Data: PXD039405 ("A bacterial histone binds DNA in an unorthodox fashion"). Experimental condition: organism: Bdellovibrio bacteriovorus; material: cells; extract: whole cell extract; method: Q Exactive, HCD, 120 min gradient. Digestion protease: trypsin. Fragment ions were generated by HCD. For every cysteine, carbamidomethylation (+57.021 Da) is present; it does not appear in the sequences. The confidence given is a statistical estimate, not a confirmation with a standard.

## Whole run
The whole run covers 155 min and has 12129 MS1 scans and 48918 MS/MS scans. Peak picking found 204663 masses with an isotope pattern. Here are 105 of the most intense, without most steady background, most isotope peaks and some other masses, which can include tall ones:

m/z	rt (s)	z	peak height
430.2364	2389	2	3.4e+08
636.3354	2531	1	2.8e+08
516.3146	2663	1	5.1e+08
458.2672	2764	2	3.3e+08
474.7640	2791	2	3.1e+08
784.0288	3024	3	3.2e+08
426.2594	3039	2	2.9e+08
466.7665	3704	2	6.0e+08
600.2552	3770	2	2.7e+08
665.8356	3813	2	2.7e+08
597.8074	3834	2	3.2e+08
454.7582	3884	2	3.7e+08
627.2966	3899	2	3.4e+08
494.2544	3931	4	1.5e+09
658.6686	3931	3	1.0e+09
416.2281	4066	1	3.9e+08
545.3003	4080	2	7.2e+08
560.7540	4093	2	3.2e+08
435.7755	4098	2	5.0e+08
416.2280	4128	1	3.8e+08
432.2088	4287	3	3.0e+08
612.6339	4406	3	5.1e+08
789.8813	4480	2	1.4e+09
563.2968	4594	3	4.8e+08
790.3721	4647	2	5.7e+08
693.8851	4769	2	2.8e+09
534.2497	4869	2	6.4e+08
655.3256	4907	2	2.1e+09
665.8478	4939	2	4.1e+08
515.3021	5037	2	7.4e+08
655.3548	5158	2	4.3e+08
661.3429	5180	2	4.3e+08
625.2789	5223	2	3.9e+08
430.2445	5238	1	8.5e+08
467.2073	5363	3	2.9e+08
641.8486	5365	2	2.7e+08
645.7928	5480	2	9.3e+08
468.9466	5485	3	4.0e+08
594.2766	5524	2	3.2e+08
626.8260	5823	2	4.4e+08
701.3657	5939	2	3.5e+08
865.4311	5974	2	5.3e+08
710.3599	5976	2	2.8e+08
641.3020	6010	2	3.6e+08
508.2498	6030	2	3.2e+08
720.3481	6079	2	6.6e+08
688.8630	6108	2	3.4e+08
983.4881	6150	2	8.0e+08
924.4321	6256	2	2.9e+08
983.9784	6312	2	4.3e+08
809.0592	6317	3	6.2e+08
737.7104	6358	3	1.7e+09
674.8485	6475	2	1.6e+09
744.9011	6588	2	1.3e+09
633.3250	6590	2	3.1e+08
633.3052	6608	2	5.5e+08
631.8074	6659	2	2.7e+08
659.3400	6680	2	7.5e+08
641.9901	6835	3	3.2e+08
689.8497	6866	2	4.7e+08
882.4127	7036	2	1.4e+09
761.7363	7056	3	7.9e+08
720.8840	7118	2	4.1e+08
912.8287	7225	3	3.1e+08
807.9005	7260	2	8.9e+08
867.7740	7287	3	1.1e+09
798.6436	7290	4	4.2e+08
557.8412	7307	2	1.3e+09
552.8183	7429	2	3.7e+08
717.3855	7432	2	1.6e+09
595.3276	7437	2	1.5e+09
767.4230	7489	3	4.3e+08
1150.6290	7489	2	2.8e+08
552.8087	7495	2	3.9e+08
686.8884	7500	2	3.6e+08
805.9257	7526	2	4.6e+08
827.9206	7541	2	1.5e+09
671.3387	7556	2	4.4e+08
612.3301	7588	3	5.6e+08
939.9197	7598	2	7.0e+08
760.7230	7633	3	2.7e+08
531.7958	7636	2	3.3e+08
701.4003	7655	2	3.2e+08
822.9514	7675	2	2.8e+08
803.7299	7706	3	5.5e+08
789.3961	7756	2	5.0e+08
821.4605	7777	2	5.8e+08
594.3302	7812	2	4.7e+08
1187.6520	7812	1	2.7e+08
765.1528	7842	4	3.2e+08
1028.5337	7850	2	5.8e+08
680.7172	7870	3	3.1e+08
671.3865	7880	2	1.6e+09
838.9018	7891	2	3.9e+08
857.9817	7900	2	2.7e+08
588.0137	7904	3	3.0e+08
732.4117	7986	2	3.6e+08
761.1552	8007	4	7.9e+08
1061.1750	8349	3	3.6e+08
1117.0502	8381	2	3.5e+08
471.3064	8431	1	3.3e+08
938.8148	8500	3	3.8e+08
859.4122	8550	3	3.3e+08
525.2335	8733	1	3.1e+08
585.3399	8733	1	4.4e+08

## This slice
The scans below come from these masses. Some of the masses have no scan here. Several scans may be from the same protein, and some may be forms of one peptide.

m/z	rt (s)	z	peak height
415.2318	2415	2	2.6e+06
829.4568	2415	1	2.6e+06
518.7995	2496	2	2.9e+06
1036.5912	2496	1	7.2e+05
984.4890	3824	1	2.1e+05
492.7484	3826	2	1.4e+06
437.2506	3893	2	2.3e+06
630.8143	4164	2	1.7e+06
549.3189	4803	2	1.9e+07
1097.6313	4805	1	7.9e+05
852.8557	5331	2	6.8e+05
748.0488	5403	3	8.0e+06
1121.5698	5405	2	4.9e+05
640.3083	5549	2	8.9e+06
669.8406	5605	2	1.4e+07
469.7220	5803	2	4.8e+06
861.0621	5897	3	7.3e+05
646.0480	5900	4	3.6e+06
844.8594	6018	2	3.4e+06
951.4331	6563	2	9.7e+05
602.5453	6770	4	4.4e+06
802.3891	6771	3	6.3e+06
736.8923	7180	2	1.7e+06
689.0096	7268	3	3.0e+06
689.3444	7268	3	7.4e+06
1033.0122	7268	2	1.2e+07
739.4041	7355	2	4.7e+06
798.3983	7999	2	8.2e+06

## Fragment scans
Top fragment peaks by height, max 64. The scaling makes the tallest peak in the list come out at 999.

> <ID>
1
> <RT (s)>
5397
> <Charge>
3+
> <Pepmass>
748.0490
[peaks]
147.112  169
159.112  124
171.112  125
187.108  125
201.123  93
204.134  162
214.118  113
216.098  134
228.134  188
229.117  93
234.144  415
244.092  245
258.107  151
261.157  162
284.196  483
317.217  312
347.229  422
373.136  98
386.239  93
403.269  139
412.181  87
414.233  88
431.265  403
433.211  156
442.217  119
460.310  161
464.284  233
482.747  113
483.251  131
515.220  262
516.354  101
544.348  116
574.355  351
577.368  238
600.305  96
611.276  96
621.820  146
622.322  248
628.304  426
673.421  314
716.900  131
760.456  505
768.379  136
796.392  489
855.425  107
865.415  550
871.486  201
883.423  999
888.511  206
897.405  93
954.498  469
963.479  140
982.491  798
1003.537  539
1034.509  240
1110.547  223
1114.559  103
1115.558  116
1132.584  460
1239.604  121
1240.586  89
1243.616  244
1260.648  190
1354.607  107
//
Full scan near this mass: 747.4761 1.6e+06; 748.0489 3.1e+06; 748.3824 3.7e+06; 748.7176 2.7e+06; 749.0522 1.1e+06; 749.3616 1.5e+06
Candidate sequences: {"NEDRLPASVQEDQSVNILSK": 0.99}
From: EfeO-type cupredoxin-like domain-containing protein (Bd0792, Q6MPQ5)
Matched peaks:
y1 +K 147.112
y2 +S 234.144
y3 +L 347.229
y4 +I 460.310
y5 +N 574.355
y6 +V 673.421
y7 +S 760.456
y8 +Q 888.511
y9 +D 1003.537
y10 +E 1132.584
y11 +Q 1260.648
b2 +NE 244.092
b4 +DR 515.220
b5 +L 628.304
b7 +PA 796.392
b8 +S 883.423
b8^2+ 442.217
b9 +V 982.491
b10 +Q 1110.547
b11 +E 1239.604
b12 +D 1354.607
y8-NH3 871.486
y10-H2O 1114.559
y10-NH3 1115.558
y11-NH3 1243.616
y11-H2O^2+ 621.820
b5-NH3 611.276
b8-H2O 865.415
b8-H2O^2+ 433.211
b9-H2O^2+ 482.747
a2 216.098
a5 600.305
a8 855.425
a9 954.498
int. SV-CO 159.112
int. SV 187.108
int. LS 201.123
int. VN 214.118
int. VQ 228.134
int. QE 258.107
int. QED 373.136
int. SVNI 414.233
b9-H2O^2+ 13C 483.251

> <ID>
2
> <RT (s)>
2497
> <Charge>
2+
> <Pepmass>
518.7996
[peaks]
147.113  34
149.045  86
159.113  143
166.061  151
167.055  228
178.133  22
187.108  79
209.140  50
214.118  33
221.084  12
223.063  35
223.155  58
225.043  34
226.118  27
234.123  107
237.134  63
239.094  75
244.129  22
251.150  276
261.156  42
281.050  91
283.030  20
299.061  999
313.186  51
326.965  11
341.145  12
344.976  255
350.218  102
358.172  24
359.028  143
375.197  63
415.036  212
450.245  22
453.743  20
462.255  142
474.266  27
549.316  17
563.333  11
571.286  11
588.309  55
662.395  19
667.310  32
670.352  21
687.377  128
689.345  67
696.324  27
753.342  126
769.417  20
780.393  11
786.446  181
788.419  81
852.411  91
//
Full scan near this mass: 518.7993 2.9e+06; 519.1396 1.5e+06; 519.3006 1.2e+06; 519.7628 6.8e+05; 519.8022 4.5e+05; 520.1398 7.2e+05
Candidate sequences: {"IHVVNVNNK": 0.99}
From: EfeO-type cupredoxin-like domain-containing protein (Bd0792, Q6MPQ5)
Matched peaks:
y1 +K 147.113
y2 +N 261.156
y3 +N 375.197
y4 +V 474.266
y5 +N 588.309
y6 +V 687.377
y7 +V 786.446
y8^2+ +H 462.255
b2 +IH 251.150
b3 +V 350.218
b5 +VN 563.333
b6 +V 662.395
y2-NH3 244.129
y3-NH3 358.172
y5-NH3 571.286
y6-NH3 670.352
y7-NH3 769.417
y8-NH3^2+ 453.743
a2 223.155
int. VVN 313.186
int. HVVN 450.245

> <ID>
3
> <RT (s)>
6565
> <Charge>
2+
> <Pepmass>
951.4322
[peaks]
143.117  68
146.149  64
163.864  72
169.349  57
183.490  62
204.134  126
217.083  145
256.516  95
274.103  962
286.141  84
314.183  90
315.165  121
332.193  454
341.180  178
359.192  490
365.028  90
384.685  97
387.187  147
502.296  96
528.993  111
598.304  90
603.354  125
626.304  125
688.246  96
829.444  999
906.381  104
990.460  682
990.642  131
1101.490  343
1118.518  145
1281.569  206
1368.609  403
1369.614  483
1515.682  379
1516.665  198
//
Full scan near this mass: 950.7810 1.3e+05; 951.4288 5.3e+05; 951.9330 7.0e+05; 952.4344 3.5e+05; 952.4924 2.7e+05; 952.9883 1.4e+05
Candidate sequences: {"TDGIFSYQ(+0.98)CPETAVQGK": 0.85}
From: EfeO-type cupredoxin-like domain-containing protein (Bd0792, Q6MPQ5)
Matched peaks:
y2 +GK 204.134
y3 +Q 332.193
y5 +AV 502.296
y6 +T 603.354
y8 +PE 829.444
y10 +Q(+0.98)C 1118.518
y11 +Y 1281.569
y12 +S 1368.609
y13 +F 1515.682
b2 +TD 217.083
b3 +G 274.103
b4 +I 387.187
y3-H2O 314.183
y3-NH3 315.165
y10-NH3 1101.490
a4 359.192
int. DGI 286.141
y12 13C 1369.614

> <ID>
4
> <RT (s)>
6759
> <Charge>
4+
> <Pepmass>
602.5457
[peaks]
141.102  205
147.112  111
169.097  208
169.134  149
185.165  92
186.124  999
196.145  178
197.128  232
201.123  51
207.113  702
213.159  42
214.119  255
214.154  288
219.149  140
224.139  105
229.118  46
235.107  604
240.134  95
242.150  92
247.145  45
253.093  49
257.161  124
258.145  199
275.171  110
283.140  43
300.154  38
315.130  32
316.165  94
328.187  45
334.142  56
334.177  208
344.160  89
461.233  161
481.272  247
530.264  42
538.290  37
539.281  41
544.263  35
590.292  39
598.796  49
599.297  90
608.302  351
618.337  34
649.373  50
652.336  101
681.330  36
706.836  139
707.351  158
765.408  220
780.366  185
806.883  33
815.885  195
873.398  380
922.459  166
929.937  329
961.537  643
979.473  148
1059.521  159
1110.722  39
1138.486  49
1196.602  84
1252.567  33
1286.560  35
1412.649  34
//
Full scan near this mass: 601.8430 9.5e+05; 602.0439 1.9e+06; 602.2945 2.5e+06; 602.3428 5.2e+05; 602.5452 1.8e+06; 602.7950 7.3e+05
Candidate sequences: {"NVSFVLDAFSEHHNTVFGEQK selected as M+2": 0.99}
From: EfeO-type cupredoxin-like domain-containing protein (Bd0792, Q6MPQ5)
Matched peaks:
y1 +K 147.112
y2 +Q 275.171
y4 +GE 461.233
y5 +F 608.302
y8 +NTV 922.459
y9 +H 1059.521
y9^2+ 530.264
y10^2+ +H 598.796
y12 +SE 1412.649
y12^2+ 706.836
y13^2+ +F 780.366
y14^2+ +A 815.885
y14^3+ 544.263
y15^2+ +D 873.398
y16^2+ +L 929.937
y17^2+ +V 979.473
b2 +NV 214.119
y2-H2O 257.161
y2-NH3 258.145
y5-H2O 590.292
y14-H2O^2+ 806.883
b3-H2O 283.140
a2 186.124
int. VL-CO 185.165
int. TV 201.123
int. SF-CO 207.113
int. VL 213.159
int. FV-CO 219.149
int. LD 229.118
int. SF 235.107
int. FV 247.145
int. LDA 300.154
int. GEQ 315.130
int. VSF-H2O 316.165
int. VLD 328.187
int. DAF 334.142
int. VSF 334.177
y10^2+ 13C 599.297

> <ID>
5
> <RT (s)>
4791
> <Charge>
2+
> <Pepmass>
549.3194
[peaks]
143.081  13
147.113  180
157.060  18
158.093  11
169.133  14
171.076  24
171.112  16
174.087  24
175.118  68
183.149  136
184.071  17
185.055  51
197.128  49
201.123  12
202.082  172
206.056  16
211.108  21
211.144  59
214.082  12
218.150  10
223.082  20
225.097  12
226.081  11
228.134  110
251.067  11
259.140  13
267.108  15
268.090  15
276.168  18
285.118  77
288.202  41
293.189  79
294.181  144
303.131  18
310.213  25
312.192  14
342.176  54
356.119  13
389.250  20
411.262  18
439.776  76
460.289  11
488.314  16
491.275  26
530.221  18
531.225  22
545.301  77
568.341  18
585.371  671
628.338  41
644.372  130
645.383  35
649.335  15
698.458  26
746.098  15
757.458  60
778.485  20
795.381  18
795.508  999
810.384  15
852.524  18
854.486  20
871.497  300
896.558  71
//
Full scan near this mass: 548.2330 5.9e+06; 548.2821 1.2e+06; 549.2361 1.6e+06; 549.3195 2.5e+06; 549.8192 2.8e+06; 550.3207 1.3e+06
Candidate sequences: {"NSTPIPVITR": 0.99}
From: Uncharacterized protein (B9G79_01970, A0A1Z3N4L7)
Matched peaks:
y1 +R 175.118
y2 +T 276.168
y3 +I 389.250
y4 +V 488.314
y5 +P 585.371
y5^2+ 293.189
y6 +I 698.458
y7 +P 795.508
y8 +T 896.558
b2 +NS 202.082
b3 +T 303.131
y1-NH3 158.093
y2-NH3 259.140
y5-NH3 568.341
y7-NH3 778.485
y8-H2O^2+ 439.776
b2-H2O 184.071
b2-NH3 185.055
b3-H2O 285.118
a2 174.087
int. PV-CO 169.133
int. PI-CO 183.149
int. PV 197.128
int. PI 211.144
int. TPI-H2O 294.181
int. IPV 310.213
int. TPI 312.192
int. PVIT 411.262
Probable co-eluting peptide: VQNIVQELR [z=2] - b2 228.134, y2 288.202, b3 342.176, y4 545.301, y5 644.372, y6 757.458, y7 871.497

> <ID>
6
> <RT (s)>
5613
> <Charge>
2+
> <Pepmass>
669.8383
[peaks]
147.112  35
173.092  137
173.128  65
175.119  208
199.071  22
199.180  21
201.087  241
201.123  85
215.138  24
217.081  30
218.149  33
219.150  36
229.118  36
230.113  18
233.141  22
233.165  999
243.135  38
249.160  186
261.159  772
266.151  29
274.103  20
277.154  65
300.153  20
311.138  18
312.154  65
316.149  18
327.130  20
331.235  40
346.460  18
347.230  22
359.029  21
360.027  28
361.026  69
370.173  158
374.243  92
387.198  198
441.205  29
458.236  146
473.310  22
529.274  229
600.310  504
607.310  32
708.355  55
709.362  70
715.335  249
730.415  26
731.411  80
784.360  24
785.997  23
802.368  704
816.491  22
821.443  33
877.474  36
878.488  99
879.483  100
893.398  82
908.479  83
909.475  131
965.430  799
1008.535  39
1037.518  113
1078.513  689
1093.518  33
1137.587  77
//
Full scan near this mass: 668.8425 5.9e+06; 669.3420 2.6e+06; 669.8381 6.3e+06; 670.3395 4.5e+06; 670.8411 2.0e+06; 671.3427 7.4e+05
Candidate sequences: {"FIIYSDAAAPDR": 0.99}
From: EfeO-type cupredoxin-like domain-containing protein (Bd0792, Q6MPQ5)
Matched peaks:
y1 +R 175.119
y3 +PD 387.198
y4 +A 458.236
y5 +A 529.274
y6 +A 600.310
y7 +D 715.335
y8 +S 802.368
y9 +Y 965.430
y10 +I 1078.513
b2 +FI 261.159
b3 +I 374.243
y3-NH3 370.173
y4-NH3 441.205
y8-H2O 784.360
a2 233.165
int. IY-CO 249.160
int. SDA 274.103
int. IY 277.154

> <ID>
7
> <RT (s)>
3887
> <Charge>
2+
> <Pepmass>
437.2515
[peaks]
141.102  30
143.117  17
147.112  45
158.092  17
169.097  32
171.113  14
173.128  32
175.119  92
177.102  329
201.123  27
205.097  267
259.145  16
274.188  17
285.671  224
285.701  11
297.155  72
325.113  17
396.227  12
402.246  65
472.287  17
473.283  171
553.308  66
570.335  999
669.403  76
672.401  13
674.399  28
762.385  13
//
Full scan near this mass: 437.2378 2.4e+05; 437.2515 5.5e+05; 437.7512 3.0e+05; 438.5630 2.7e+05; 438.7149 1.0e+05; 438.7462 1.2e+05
Candidate sequences: {"GFVPAQVR": 0.99}
From: EfeO-type cupredoxin-like domain-containing protein (Bd0792, Q6MPQ5)
Matched peaks:
y1 +R 175.119
y2 +V 274.188
y3 +Q 402.246
y4 +A 473.283
y5 +P 570.335
y5^2+ 285.671
y6 +V 669.403
b2 +GF 205.097
y1-NH3 158.092
y5-NH3 553.308
a2 177.102
int. PA-CO 141.102
int. PA 169.097
int. PAQ 297.155
int. VPAQ 396.227

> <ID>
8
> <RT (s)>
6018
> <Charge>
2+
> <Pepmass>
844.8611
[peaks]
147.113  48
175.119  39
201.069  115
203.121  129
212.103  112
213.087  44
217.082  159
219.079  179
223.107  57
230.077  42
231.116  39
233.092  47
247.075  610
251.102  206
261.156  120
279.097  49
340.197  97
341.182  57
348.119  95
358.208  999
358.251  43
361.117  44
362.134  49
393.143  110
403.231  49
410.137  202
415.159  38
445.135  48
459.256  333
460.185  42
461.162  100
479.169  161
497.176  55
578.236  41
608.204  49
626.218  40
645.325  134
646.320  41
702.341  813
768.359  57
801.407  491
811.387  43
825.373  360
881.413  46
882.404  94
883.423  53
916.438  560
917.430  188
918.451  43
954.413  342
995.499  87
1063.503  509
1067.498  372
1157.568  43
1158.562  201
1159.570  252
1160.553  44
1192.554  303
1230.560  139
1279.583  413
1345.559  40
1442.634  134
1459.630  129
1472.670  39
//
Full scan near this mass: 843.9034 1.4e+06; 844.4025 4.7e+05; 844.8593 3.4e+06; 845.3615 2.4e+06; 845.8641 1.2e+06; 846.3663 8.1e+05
Candidate sequences: {"MDYSEFDVGGETPNK": 0.99}
From: Outer membrane protein beta-barrel domain-containing protein (Bd1100, Q6MNX7)
Matched peaks:
y1 +K 147.113
y2 +N 261.156
y3 +P 358.208
y4 +T 459.256
y6 +GE 645.325
y7 +G 702.341
y8 +V 801.407
y9 +D 916.438
y10 +F 1063.503
y11 +E 1192.554
y12 +S 1279.583
y13 +Y 1442.634
b2 +MD 247.075
b3 +Y 410.137
b4 +S 497.176
b5 +E 626.218
y3-H2O 340.197
y3-NH3 341.182
b5-H2O 608.204
a2 219.079
int. PN 212.103
int. SE 217.082
int. YS-CO 223.107
int. YS-H2O 233.092
int. YS 251.102
int. DY 279.097
Probable co-eluting peptide: VMNDYLEGSYDEVR [z=2] - y1 175.119, b2 231.116, y3 403.231, b4 460.185, y7 825.373, y8 954.413, y9 1067.498, y10 1230.560, y12 1459.630

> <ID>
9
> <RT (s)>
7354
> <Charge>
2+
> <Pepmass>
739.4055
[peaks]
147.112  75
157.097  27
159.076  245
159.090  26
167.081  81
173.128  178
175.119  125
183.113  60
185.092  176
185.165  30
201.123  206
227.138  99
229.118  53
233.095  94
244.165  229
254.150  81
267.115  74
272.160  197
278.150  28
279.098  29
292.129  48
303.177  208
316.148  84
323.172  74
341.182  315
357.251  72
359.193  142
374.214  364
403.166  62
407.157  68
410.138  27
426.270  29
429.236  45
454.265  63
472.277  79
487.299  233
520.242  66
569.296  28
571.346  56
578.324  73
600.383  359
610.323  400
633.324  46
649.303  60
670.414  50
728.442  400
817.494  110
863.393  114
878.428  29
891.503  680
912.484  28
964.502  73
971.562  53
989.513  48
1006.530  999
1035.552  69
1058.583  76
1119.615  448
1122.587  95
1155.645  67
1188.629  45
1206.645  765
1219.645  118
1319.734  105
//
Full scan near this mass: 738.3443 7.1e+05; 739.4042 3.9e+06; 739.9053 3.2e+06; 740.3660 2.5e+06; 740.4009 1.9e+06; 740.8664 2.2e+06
Candidate sequences: {"SALSLDYQLIAGAR": 0.99}
From: Outer membrane protein beta-barrel domain-containing protein (Bd1100, Q6MNX7)
Matched peaks:
y1 +R 175.119
y3 +GA 303.177
y4 +A 374.214
y5 +I 487.299
y6 +L 600.383
y7 +Q 728.442
y8 +Y 891.503
y9 +D 1006.530
y10 +L 1119.615
y11 +S 1206.645
y12 +L 1319.734
b2 +SA 159.076
b3 +L 272.160
b4 +S 359.193
b5 +L 472.277
b8 +DYQ 878.428
y9-NH3 989.513
y11-H2O 1188.629
b3-H2O 254.150
b4-H2O 341.182
b5-H2O 454.265
b6-H2O 569.296
a3 244.165
int. LS-CO 173.128
int. LS-H2O 183.113
int. LS 201.123
int. LD 229.118
int. DY 279.098
int. YQ 292.129
int. SLD 316.148
int. DYQ 407.157
int. QLIA 426.270
int. LSLD 429.236
int. LDYQ 520.242

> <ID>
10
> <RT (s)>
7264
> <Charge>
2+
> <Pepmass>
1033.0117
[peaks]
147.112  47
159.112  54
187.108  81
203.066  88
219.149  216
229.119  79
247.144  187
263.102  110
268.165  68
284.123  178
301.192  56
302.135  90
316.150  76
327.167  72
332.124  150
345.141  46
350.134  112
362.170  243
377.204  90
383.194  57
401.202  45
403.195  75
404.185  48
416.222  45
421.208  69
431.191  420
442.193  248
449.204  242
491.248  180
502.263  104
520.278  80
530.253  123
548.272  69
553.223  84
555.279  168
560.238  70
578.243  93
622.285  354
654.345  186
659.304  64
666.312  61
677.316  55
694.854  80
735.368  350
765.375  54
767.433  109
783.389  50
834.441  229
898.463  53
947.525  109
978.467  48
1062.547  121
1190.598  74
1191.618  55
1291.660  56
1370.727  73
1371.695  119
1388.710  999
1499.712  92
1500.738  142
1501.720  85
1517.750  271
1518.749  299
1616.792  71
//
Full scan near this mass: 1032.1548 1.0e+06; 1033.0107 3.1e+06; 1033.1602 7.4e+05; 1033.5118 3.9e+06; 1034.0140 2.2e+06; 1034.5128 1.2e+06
Candidate sequences: {"VFDSVEPTQDIVIMNTEK": 0.99}
From: EfeO-type cupredoxin-like domain-containing protein (Bd0792, Q6MPQ5)
Matched peaks:
y1 +K 147.112
y3 +TE 377.204
y4 +N 491.248
y5 +M 622.285
y6 +I 735.368
y7 +V 834.441
y8 +I 947.525
y9 +D 1062.547
y10 +Q 1190.598
y11 +T 1291.660
y12 +P 1388.710
y12^2+ 694.854
y13 +E 1517.750
y14 +V 1616.792
b2 +VF 247.144
b3 +D 362.170
b4 +S 449.204
b5 +V 548.272
b6 +E 677.316
y12-NH3 1371.695
y13-NH3 1500.738
b4-H2O 431.191
b5-H2O 530.253
b6-H2O 659.304
a2 219.149
a4 421.208
a5 520.278
int. SV-CO 159.112
int. SV 187.108
int. DS 203.066
int. VE 229.119
int. FD 263.102
int. DSV-H2O 284.123
int. DSV 302.135
int. SVE 316.150
int. PTQ 327.167
int. FDS-H2O 332.124
int. TQD 345.141
int. FDS 350.134
int. PTQD 442.193
int. PTQDI 555.279
int. PTQDIV 654.345
y13 13C 1518.749

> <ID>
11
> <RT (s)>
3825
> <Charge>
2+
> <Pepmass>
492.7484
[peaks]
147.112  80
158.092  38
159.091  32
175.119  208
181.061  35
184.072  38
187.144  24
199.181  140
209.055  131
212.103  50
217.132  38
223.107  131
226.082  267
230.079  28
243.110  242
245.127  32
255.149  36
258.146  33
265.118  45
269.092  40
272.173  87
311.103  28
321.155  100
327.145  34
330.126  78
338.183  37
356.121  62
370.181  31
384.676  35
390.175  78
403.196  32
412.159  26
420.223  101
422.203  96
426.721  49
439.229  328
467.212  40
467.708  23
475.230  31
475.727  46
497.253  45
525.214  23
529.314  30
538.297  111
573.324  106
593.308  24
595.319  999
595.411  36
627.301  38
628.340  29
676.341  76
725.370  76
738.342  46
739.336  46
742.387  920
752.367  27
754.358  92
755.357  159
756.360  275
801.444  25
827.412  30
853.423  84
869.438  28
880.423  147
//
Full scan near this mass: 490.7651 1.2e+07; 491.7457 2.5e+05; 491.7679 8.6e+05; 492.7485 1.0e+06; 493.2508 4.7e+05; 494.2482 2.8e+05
Candidate sequences: {"NQFGVTYR": 0.99}
From: Outer membrane protein beta-barrel domain-containing protein (Bd1100, Q6MNX7)
Matched peaks:
y1 +R 175.119
y2 +Y 338.183
y3 +T 439.229
y4 +V 538.297
y5 +G 595.319
y6 +F 742.387
b2 +NQ 243.110
b3 +F 390.175
y1-NH3 158.092
y2-NH3 321.155
y3-NH3 422.203
y7-NH3 853.423
y7-H2O^2+ 426.721
b2-NH3 226.082
int. GVT 258.146
int. TY 265.118

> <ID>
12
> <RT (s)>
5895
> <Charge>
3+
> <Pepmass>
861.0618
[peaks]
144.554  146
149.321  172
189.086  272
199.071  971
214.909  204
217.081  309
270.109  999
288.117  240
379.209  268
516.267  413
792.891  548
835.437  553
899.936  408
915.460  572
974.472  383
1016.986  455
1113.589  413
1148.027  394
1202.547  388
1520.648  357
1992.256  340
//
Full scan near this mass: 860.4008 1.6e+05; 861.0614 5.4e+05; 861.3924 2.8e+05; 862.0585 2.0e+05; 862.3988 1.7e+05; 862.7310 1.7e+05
Candidate sequences: {"DTASSSSFNTGGGPSDHYLALHFGR": 0.90}
From: Outer membrane protein beta-barrel domain-containing protein (Bd1100, Q6MNX7)
Matched peaks:
y3 +FGR 379.209
y4 +H 516.267
y9 1113.589
y17^2+ 899.936
y19^2+ +SF 1016.986
b2 +DT 217.081
b3 +A 288.117
b2-H2O 199.071
b3-H2O 270.109
a2 189.086

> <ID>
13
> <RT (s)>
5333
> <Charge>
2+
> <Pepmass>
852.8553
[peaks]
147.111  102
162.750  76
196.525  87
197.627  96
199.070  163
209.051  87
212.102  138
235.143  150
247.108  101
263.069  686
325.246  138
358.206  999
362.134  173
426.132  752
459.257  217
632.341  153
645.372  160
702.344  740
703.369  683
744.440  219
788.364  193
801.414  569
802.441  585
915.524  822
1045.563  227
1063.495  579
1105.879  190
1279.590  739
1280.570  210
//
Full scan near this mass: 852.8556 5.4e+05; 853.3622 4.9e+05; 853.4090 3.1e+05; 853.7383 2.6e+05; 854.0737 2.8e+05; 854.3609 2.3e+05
Relative to scan 8, this peptide measures about 15.99 Da heavier. The peaks in common include scan 8's y1, y3, y4, y7, y8, y10 and y12. Shifted by that mass: that scan's b2 to 263.069, b3 to 426.132.
Candidate sequences: {"M(+15.99)DYSEFDVGGETPNK": 0.99}
From: Outer membrane protein beta-barrel domain-containing protein (Bd1100, Q6MNX7)
Matched peaks:
y1 +K 147.111
y3 +PN 358.206
y4 +T 459.257
y7 +GGE 702.344
y8 +V 801.414
y10 +FD 1063.495
y12 +SE 1279.590
b2 +M(+15.99)D 263.069
b3 +Y 426.132
b2-CH4SO 199.070
b3-CH4SO 362.134
int. PN 212.102

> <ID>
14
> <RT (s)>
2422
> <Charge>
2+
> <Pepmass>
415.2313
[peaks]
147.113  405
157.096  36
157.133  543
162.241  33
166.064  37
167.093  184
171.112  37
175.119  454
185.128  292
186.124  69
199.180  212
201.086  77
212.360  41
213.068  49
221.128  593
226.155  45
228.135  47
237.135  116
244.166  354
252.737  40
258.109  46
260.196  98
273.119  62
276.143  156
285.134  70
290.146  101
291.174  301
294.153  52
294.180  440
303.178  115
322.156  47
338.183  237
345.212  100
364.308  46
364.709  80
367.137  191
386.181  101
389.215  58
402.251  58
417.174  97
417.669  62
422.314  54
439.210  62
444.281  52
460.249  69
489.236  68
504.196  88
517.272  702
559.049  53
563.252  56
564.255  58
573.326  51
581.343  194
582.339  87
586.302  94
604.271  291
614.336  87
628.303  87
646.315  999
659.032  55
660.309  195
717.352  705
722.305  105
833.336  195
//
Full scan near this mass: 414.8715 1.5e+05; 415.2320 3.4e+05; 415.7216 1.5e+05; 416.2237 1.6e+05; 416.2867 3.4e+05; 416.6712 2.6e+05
Candidate sequences: {"TFHVTPK": 0.99}
From: EfeO-type cupredoxin-like domain-containing protein (Bd0792, Q6MPQ5)
Matched peaks:
y1 +K 147.113
y2 +P 244.166
y3 +T 345.212
y4 +V 444.281
y5 +H 581.343
y5^2+ 291.174
y6^2+ +F 364.709
b3 +TFH 386.181
b5 +VT 586.302
y2-H2O 226.155
a2 221.128
int. HVT 338.183

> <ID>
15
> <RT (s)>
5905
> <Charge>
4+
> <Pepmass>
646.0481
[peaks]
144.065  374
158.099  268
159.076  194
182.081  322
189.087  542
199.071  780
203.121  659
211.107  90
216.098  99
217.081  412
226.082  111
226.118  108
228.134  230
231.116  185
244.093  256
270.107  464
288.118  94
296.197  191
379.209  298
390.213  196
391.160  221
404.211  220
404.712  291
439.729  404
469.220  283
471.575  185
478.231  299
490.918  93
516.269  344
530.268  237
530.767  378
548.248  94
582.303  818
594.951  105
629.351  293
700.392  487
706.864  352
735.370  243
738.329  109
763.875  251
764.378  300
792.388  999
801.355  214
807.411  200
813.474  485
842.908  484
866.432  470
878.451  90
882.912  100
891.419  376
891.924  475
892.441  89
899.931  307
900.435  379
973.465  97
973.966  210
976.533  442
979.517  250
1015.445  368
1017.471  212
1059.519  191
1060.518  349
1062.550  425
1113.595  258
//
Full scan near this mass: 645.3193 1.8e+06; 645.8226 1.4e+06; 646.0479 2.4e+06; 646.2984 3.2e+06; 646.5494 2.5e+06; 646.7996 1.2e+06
Same neutral mass as scan 12, at another charge and at about the same time. Shared peaks include scan 12's b2, b3, y3, y4, y9 and y17^2+.
Candidate sequences: {"DTASSSSFNTGGGPSDHYLALHFGR": 0.99}
From: Outer membrane protein beta-barrel domain-containing protein (Bd1100, Q6MNX7)
Matched peaks:
y3 +FGR 379.209
y4 +H 516.269
y5 +L 629.351
y6 +A 700.392
y7 +L 813.474
y8 +Y 976.533
y9 +H 1113.595
y12^2+ +PSD 706.864
y12^3+ 471.575
y13^2+ +G 735.370
y14^2+ +G 763.875
y15^2+ +G 792.388
y16^2+ +T 842.908
y17^2+ +N 899.931
y18^2+ +F 973.465
y20^2+ +SS 1060.518
b2 +DT 217.081
b3 +A 288.118
y17-NH3^2+ 891.419
b2-H2O 199.071
b3-H2O 270.107
a2 189.087
int. AS 159.076
int. NT 216.098
y14^2+ 13C 764.378
y17-NH3^2+ 13C 891.924
y17^2+ 13C 900.435
y18^2+ 13C 973.966

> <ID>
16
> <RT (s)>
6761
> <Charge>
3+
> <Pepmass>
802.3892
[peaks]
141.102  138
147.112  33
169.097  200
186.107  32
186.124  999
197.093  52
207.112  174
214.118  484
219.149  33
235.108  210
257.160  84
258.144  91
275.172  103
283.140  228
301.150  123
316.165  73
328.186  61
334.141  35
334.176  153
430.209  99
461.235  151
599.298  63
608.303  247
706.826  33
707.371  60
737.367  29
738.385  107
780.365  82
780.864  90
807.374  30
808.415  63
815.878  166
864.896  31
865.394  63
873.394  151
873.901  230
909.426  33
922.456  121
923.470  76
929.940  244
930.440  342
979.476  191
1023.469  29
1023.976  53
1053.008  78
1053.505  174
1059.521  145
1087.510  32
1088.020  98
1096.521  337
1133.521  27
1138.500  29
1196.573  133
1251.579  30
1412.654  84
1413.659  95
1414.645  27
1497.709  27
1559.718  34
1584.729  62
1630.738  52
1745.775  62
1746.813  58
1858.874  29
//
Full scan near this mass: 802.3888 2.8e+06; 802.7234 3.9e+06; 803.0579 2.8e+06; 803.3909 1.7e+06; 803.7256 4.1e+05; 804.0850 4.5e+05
Candidate sequences: {"NVSFVLDAFSEHHNTVFGEQK": 0.99}
From: EfeO-type cupredoxin-like domain-containing protein (Bd0792, Q6MPQ5)
Matched peaks:
y1 +K 147.112
y2 +Q 275.172
y4 +GE 461.235
y5 +F 608.303
y6 +V 707.371
y7 +T 808.415
y8 +N 922.456
y9 +H 1059.521
y10 +H 1196.573
y12 +SE 1412.654
y12^2+ 706.826
y13 +F 1559.718
y13^2+ 780.365
y14 +A 1630.738
y14^2+ 815.878
y15 +D 1745.775
y15^2+ 873.394
y16 +L 1858.874
y16^2+ 929.940
y17^2+ +V 979.476
y18^2+ +F 1053.008
y19^2+ +S 1096.521
b2 +NV 214.118
b3 +S 301.150
y2-H2O 257.160
y2-NH3 258.144
y14-NH3^2+ 807.374
y19-H2O^2+ 1087.510
y19-NH3^2+ 1088.020
b2-NH3 197.093
b3-H2O 283.140
b4-H2O 430.209
a2 186.124
int. SF-CO 207.112
int. SF 235.108
int. VSF-H2O 316.165
int. VLD 328.186
int. DAF 334.141
int. VSF 334.176
y13^2+ 13C 780.864
y15^2+ 13C 873.901
y16^2+ 13C 930.440
y18^2+ 13C 1053.505
y12 13C 1413.659

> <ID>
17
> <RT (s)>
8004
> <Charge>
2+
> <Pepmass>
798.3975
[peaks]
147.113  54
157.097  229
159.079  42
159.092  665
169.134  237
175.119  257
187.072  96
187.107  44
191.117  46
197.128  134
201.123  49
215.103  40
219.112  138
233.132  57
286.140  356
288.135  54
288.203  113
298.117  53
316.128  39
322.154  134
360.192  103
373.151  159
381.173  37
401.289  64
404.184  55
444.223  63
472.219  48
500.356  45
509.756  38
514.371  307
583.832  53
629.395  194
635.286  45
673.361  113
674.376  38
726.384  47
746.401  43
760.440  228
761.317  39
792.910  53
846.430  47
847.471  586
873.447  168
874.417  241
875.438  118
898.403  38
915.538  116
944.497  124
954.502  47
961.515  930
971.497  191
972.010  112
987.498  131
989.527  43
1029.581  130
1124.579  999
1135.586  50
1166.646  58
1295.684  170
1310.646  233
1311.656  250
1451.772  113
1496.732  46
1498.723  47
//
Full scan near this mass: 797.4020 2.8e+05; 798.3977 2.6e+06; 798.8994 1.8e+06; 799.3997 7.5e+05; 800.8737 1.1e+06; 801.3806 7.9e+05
Candidate sequences: {"VGEWYNSMDLLLR": 0.99}
From: Outer membrane protein beta-barrel domain-containing protein (Bd1100, Q6MNX7)
Matched peaks:
y1 +R 175.119
y2 +L 288.203
y3 +L 401.289
y4 +L 514.371
y5 +D 629.395
y6 +M 760.440
y7 +S 847.471
y8 +N 961.515
y9 +Y 1124.579
y10 +W 1310.646
y12 +GE 1496.732
b2 +VG 157.097
b3 +E 286.140
b4 +W 472.219
b5 +Y 635.286
y8-NH3 944.497
a4 444.223
int. GE 187.072
int. EW-CO 288.135
int. EW-H2O 298.117
int. EW 316.128
int. GEW 373.151
imm. W 159.092
y10 13C 1311.656

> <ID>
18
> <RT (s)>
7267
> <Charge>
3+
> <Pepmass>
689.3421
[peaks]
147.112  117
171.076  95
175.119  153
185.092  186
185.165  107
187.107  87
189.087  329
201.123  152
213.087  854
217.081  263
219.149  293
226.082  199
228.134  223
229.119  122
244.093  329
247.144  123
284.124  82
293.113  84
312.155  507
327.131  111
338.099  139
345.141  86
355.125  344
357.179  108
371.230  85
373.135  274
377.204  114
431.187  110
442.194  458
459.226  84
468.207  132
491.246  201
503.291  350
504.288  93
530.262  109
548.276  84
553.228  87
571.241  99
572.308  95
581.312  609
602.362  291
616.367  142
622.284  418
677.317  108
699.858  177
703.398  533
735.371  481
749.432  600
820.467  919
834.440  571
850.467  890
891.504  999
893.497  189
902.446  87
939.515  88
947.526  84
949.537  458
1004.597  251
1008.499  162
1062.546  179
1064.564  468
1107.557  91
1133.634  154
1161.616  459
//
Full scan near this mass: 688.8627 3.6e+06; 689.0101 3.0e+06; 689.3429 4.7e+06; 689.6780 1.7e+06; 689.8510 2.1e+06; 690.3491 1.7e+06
Candidate sequences: {"VFDSVEPTQDIVIMNTEK selected as M+1": 0.95}
From: EfeO-type cupredoxin-like domain-containing protein (Bd0792, Q6MPQ5)
Matched peaks:
y1 +K 147.112
y3 +TE 377.204
y4 +N 491.246
y5 +M 622.284
y6 +I 735.371
y7 +V 834.440
y8 +I 947.526
y9 +D 1062.546
b2 +VF 247.144
b5 +DSV 548.276
b6 +E 677.317
b4-H2O 431.187
b5-H2O 530.262
a2 219.149

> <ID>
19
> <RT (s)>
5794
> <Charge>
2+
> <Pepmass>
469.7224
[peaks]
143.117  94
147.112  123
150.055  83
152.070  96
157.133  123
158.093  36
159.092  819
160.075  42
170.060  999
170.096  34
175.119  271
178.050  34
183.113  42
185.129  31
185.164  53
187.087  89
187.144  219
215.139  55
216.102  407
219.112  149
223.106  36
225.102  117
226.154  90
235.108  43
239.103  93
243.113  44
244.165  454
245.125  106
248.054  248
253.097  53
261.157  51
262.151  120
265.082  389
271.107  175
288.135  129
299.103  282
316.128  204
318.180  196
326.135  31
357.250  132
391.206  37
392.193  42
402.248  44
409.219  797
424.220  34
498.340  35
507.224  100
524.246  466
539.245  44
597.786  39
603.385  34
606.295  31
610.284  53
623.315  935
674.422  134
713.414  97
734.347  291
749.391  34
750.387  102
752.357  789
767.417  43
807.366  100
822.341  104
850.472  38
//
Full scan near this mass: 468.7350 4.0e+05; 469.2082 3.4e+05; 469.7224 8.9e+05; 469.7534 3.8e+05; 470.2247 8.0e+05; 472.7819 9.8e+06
Candidate sequences: {"WEVDFSR": 0.99}
From: EfeO-type cupredoxin-like domain-containing protein (Bd0792, Q6MPQ5)
Matched peaks:
y1 +R 175.119
y2 +S 262.151
y3 +F 409.219
y4 +D 524.246
y5 +V 623.315
y6 +E 752.357
b2 +WE 316.128
y1-NH3 158.093
y2-NH3 245.125
y3-H2O 391.206
y3-NH3 392.193
y4-NH3 507.224
y6-H2O 734.347
a2 288.135
int. FS 235.108
imm. W 159.092

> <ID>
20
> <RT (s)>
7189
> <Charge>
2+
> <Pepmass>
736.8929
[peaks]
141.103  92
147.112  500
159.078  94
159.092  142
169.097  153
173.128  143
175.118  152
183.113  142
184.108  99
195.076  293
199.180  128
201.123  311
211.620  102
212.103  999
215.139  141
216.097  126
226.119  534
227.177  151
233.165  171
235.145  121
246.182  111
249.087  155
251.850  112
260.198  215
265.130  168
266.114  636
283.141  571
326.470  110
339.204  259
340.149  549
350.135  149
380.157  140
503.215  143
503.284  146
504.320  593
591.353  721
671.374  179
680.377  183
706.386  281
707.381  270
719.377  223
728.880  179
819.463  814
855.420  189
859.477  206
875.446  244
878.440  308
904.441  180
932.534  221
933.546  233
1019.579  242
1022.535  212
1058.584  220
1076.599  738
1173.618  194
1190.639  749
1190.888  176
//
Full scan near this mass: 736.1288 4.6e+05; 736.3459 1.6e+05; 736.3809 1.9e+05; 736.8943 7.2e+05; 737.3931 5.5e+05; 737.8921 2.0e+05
Candidate sequences: {"NPANGSLLDSPFLK": 0.99}
From: Efflux pump component MtrF (mtrF, Q6MHA6)
Matched peaks:
y1 +K 147.112
y2 +L 260.198
y4 +PF 504.320
y5 +S 591.353
y6 +D 706.386
y7 +L 819.463
y9 +SL 1019.579
y10 +G 1076.599
y11 +N 1190.639
b2 +NP 212.103
b3 +A 283.141
y10-H2O 1058.584
y11-NH3 1173.618
b2-NH3 195.076
b3-H2O 265.130
b3-NH3 266.114
b4-NH3 380.157
a2 184.108
int. PA-CO 141.103
int. PA 169.097
int. SL-CO 173.128
int. SL-H2O 183.113
int. LL-CO 199.180
int. SL 201.123
int. LL 227.177

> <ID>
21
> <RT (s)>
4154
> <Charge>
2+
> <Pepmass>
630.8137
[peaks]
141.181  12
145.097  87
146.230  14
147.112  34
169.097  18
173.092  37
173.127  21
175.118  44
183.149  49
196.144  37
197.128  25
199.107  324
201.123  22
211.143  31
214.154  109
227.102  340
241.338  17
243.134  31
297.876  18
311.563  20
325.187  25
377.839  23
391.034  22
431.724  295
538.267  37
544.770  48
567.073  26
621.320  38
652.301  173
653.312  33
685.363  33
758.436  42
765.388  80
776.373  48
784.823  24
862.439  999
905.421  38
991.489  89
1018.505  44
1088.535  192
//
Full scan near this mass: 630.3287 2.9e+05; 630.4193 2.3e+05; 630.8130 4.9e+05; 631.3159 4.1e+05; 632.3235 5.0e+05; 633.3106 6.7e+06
Candidate sequences: {"TAPEPLNAYER": 0.99}
From: Efflux pump component MtrF (mtrF, Q6MHA6)
Matched peaks:
y1 +R 175.118
y5 652.301
y6 +L 765.388
y7 +P 862.439
y7^2+ 431.724
y8 +E 991.489
y9 +P 1088.535
y9^2+ 544.770
b2 +TA 173.092
a2 145.097
int. AP 169.097
int. PL-CO 183.149
int. PE-CO 199.107
int. PL 211.143
int. PE 227.102
int. PLN 325.187

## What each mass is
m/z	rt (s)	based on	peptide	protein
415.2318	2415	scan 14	TFHVTPK	EfeO-type cupredoxin-like domain-containing protein (Q6MPQ5)
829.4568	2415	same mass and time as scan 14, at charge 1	TFHVTPK	EfeO-type cupredoxin-like domain-containing protein (Q6MPQ5)
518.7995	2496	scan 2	IHVVNVNNK	EfeO-type cupredoxin-like domain-containing protein (Q6MPQ5)
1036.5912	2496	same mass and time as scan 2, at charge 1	IHVVNVNNK	EfeO-type cupredoxin-like domain-containing protein (Q6MPQ5)
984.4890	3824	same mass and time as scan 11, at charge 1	NQFGVTYR	Outer membrane protein beta-barrel domain-containing protein (Q6MNX7)
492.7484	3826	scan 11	NQFGVTYR	Outer membrane protein beta-barrel domain-containing protein (Q6MNX7)
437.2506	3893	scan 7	GFVPAQVR	EfeO-type cupredoxin-like domain-containing protein (Q6MPQ5)
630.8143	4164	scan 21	TAPEPLNAYER	mtrF
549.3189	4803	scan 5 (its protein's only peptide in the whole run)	NSTPIPVITR	Uncharacterized protein (A0A1Z3N4L7) (rests on one peptide)
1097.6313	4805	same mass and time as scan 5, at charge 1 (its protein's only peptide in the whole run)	NSTPIPVITR	Uncharacterized protein (A0A1Z3N4L7) (rests on one peptide)
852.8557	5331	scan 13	M(+15.99)DYSEFDVGGETPNK	Outer membrane protein beta-barrel domain-containing protein (Q6MNX7)
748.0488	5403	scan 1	NEDRLPASVQEDQSVNILSK	EfeO-type cupredoxin-like domain-containing protein (Q6MPQ5)
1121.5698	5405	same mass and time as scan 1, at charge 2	NEDRLPASVQEDQSVNILSK	EfeO-type cupredoxin-like domain-containing protein (Q6MPQ5)
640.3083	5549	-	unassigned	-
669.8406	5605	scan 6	FIIYSDAAAPDR	EfeO-type cupredoxin-like domain-containing protein (Q6MPQ5)
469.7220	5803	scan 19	WEVDFSR	EfeO-type cupredoxin-like domain-containing protein (Q6MPQ5)
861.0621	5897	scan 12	DTASSSSFNTGGGPSDHYLALHFGR	Outer membrane protein beta-barrel domain-containing protein (Q6MNX7)
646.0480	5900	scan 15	DTASSSSFNTGGGPSDHYLALHFGR	Outer membrane protein beta-barrel domain-containing protein (Q6MNX7)
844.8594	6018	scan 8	MDYSEFDVGGETPNK	Outer membrane protein beta-barrel domain-containing protein (Q6MNX7)
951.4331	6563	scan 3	TDGIFSYQ(+0.98)CPETAVQGK	EfeO-type cupredoxin-like domain-containing protein (Q6MPQ5)
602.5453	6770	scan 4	NVSFVLDAFSEHHNTVFGEQK selected as M+2	EfeO-type cupredoxin-like domain-containing protein (Q6MPQ5)
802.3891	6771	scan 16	NVSFVLDAFSEHHNTVFGEQK	EfeO-type cupredoxin-like domain-containing protein (Q6MPQ5)
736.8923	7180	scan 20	NPANGSLLDSPFLK	mtrF
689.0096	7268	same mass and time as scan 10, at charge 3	VFDSVEPTQDIVIMNTEK	EfeO-type cupredoxin-like domain-containing protein (Q6MPQ5)
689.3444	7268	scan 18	VFDSVEPTQDIVIMNTEK selected as M+1	EfeO-type cupredoxin-like domain-containing protein (Q6MPQ5)
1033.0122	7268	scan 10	VFDSVEPTQDIVIMNTEK	EfeO-type cupredoxin-like domain-containing protein (Q6MPQ5)
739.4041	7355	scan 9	SALSLDYQLIAGAR	Outer membrane protein beta-barrel domain-containing protein (Q6MNX7)
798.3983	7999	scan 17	VGEWYNSMDLLLR	Outer membrane protein beta-barrel domain-containing protein (Q6MNX7)

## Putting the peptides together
- Scans 1, 2, 3, 4, 6, 7, 10, 14, 16, 18 and 19: 9 peptides of EfeO-type cupredoxin-like domain-containing protein (Bd0792, Q6MPQ5). These scans cover residues 8-14, 24-69, 78-86 and 89-145 of its 150 residues.
- Scans 8, 9, 11, 12, 13, 15 and 17: 5 peptides of Outer membrane protein beta-barrel domain-containing protein (Bd1100, Q6MNX7). These scans cover residues 33-57, 78-113 and 150-163 of its 204 residues.
- Scans 20 and 21: 2 peptides of Efflux pump component MtrF (mtrF, Q6MHA6). These scans cover residues 251-261 and 291-304 of its 514 residues.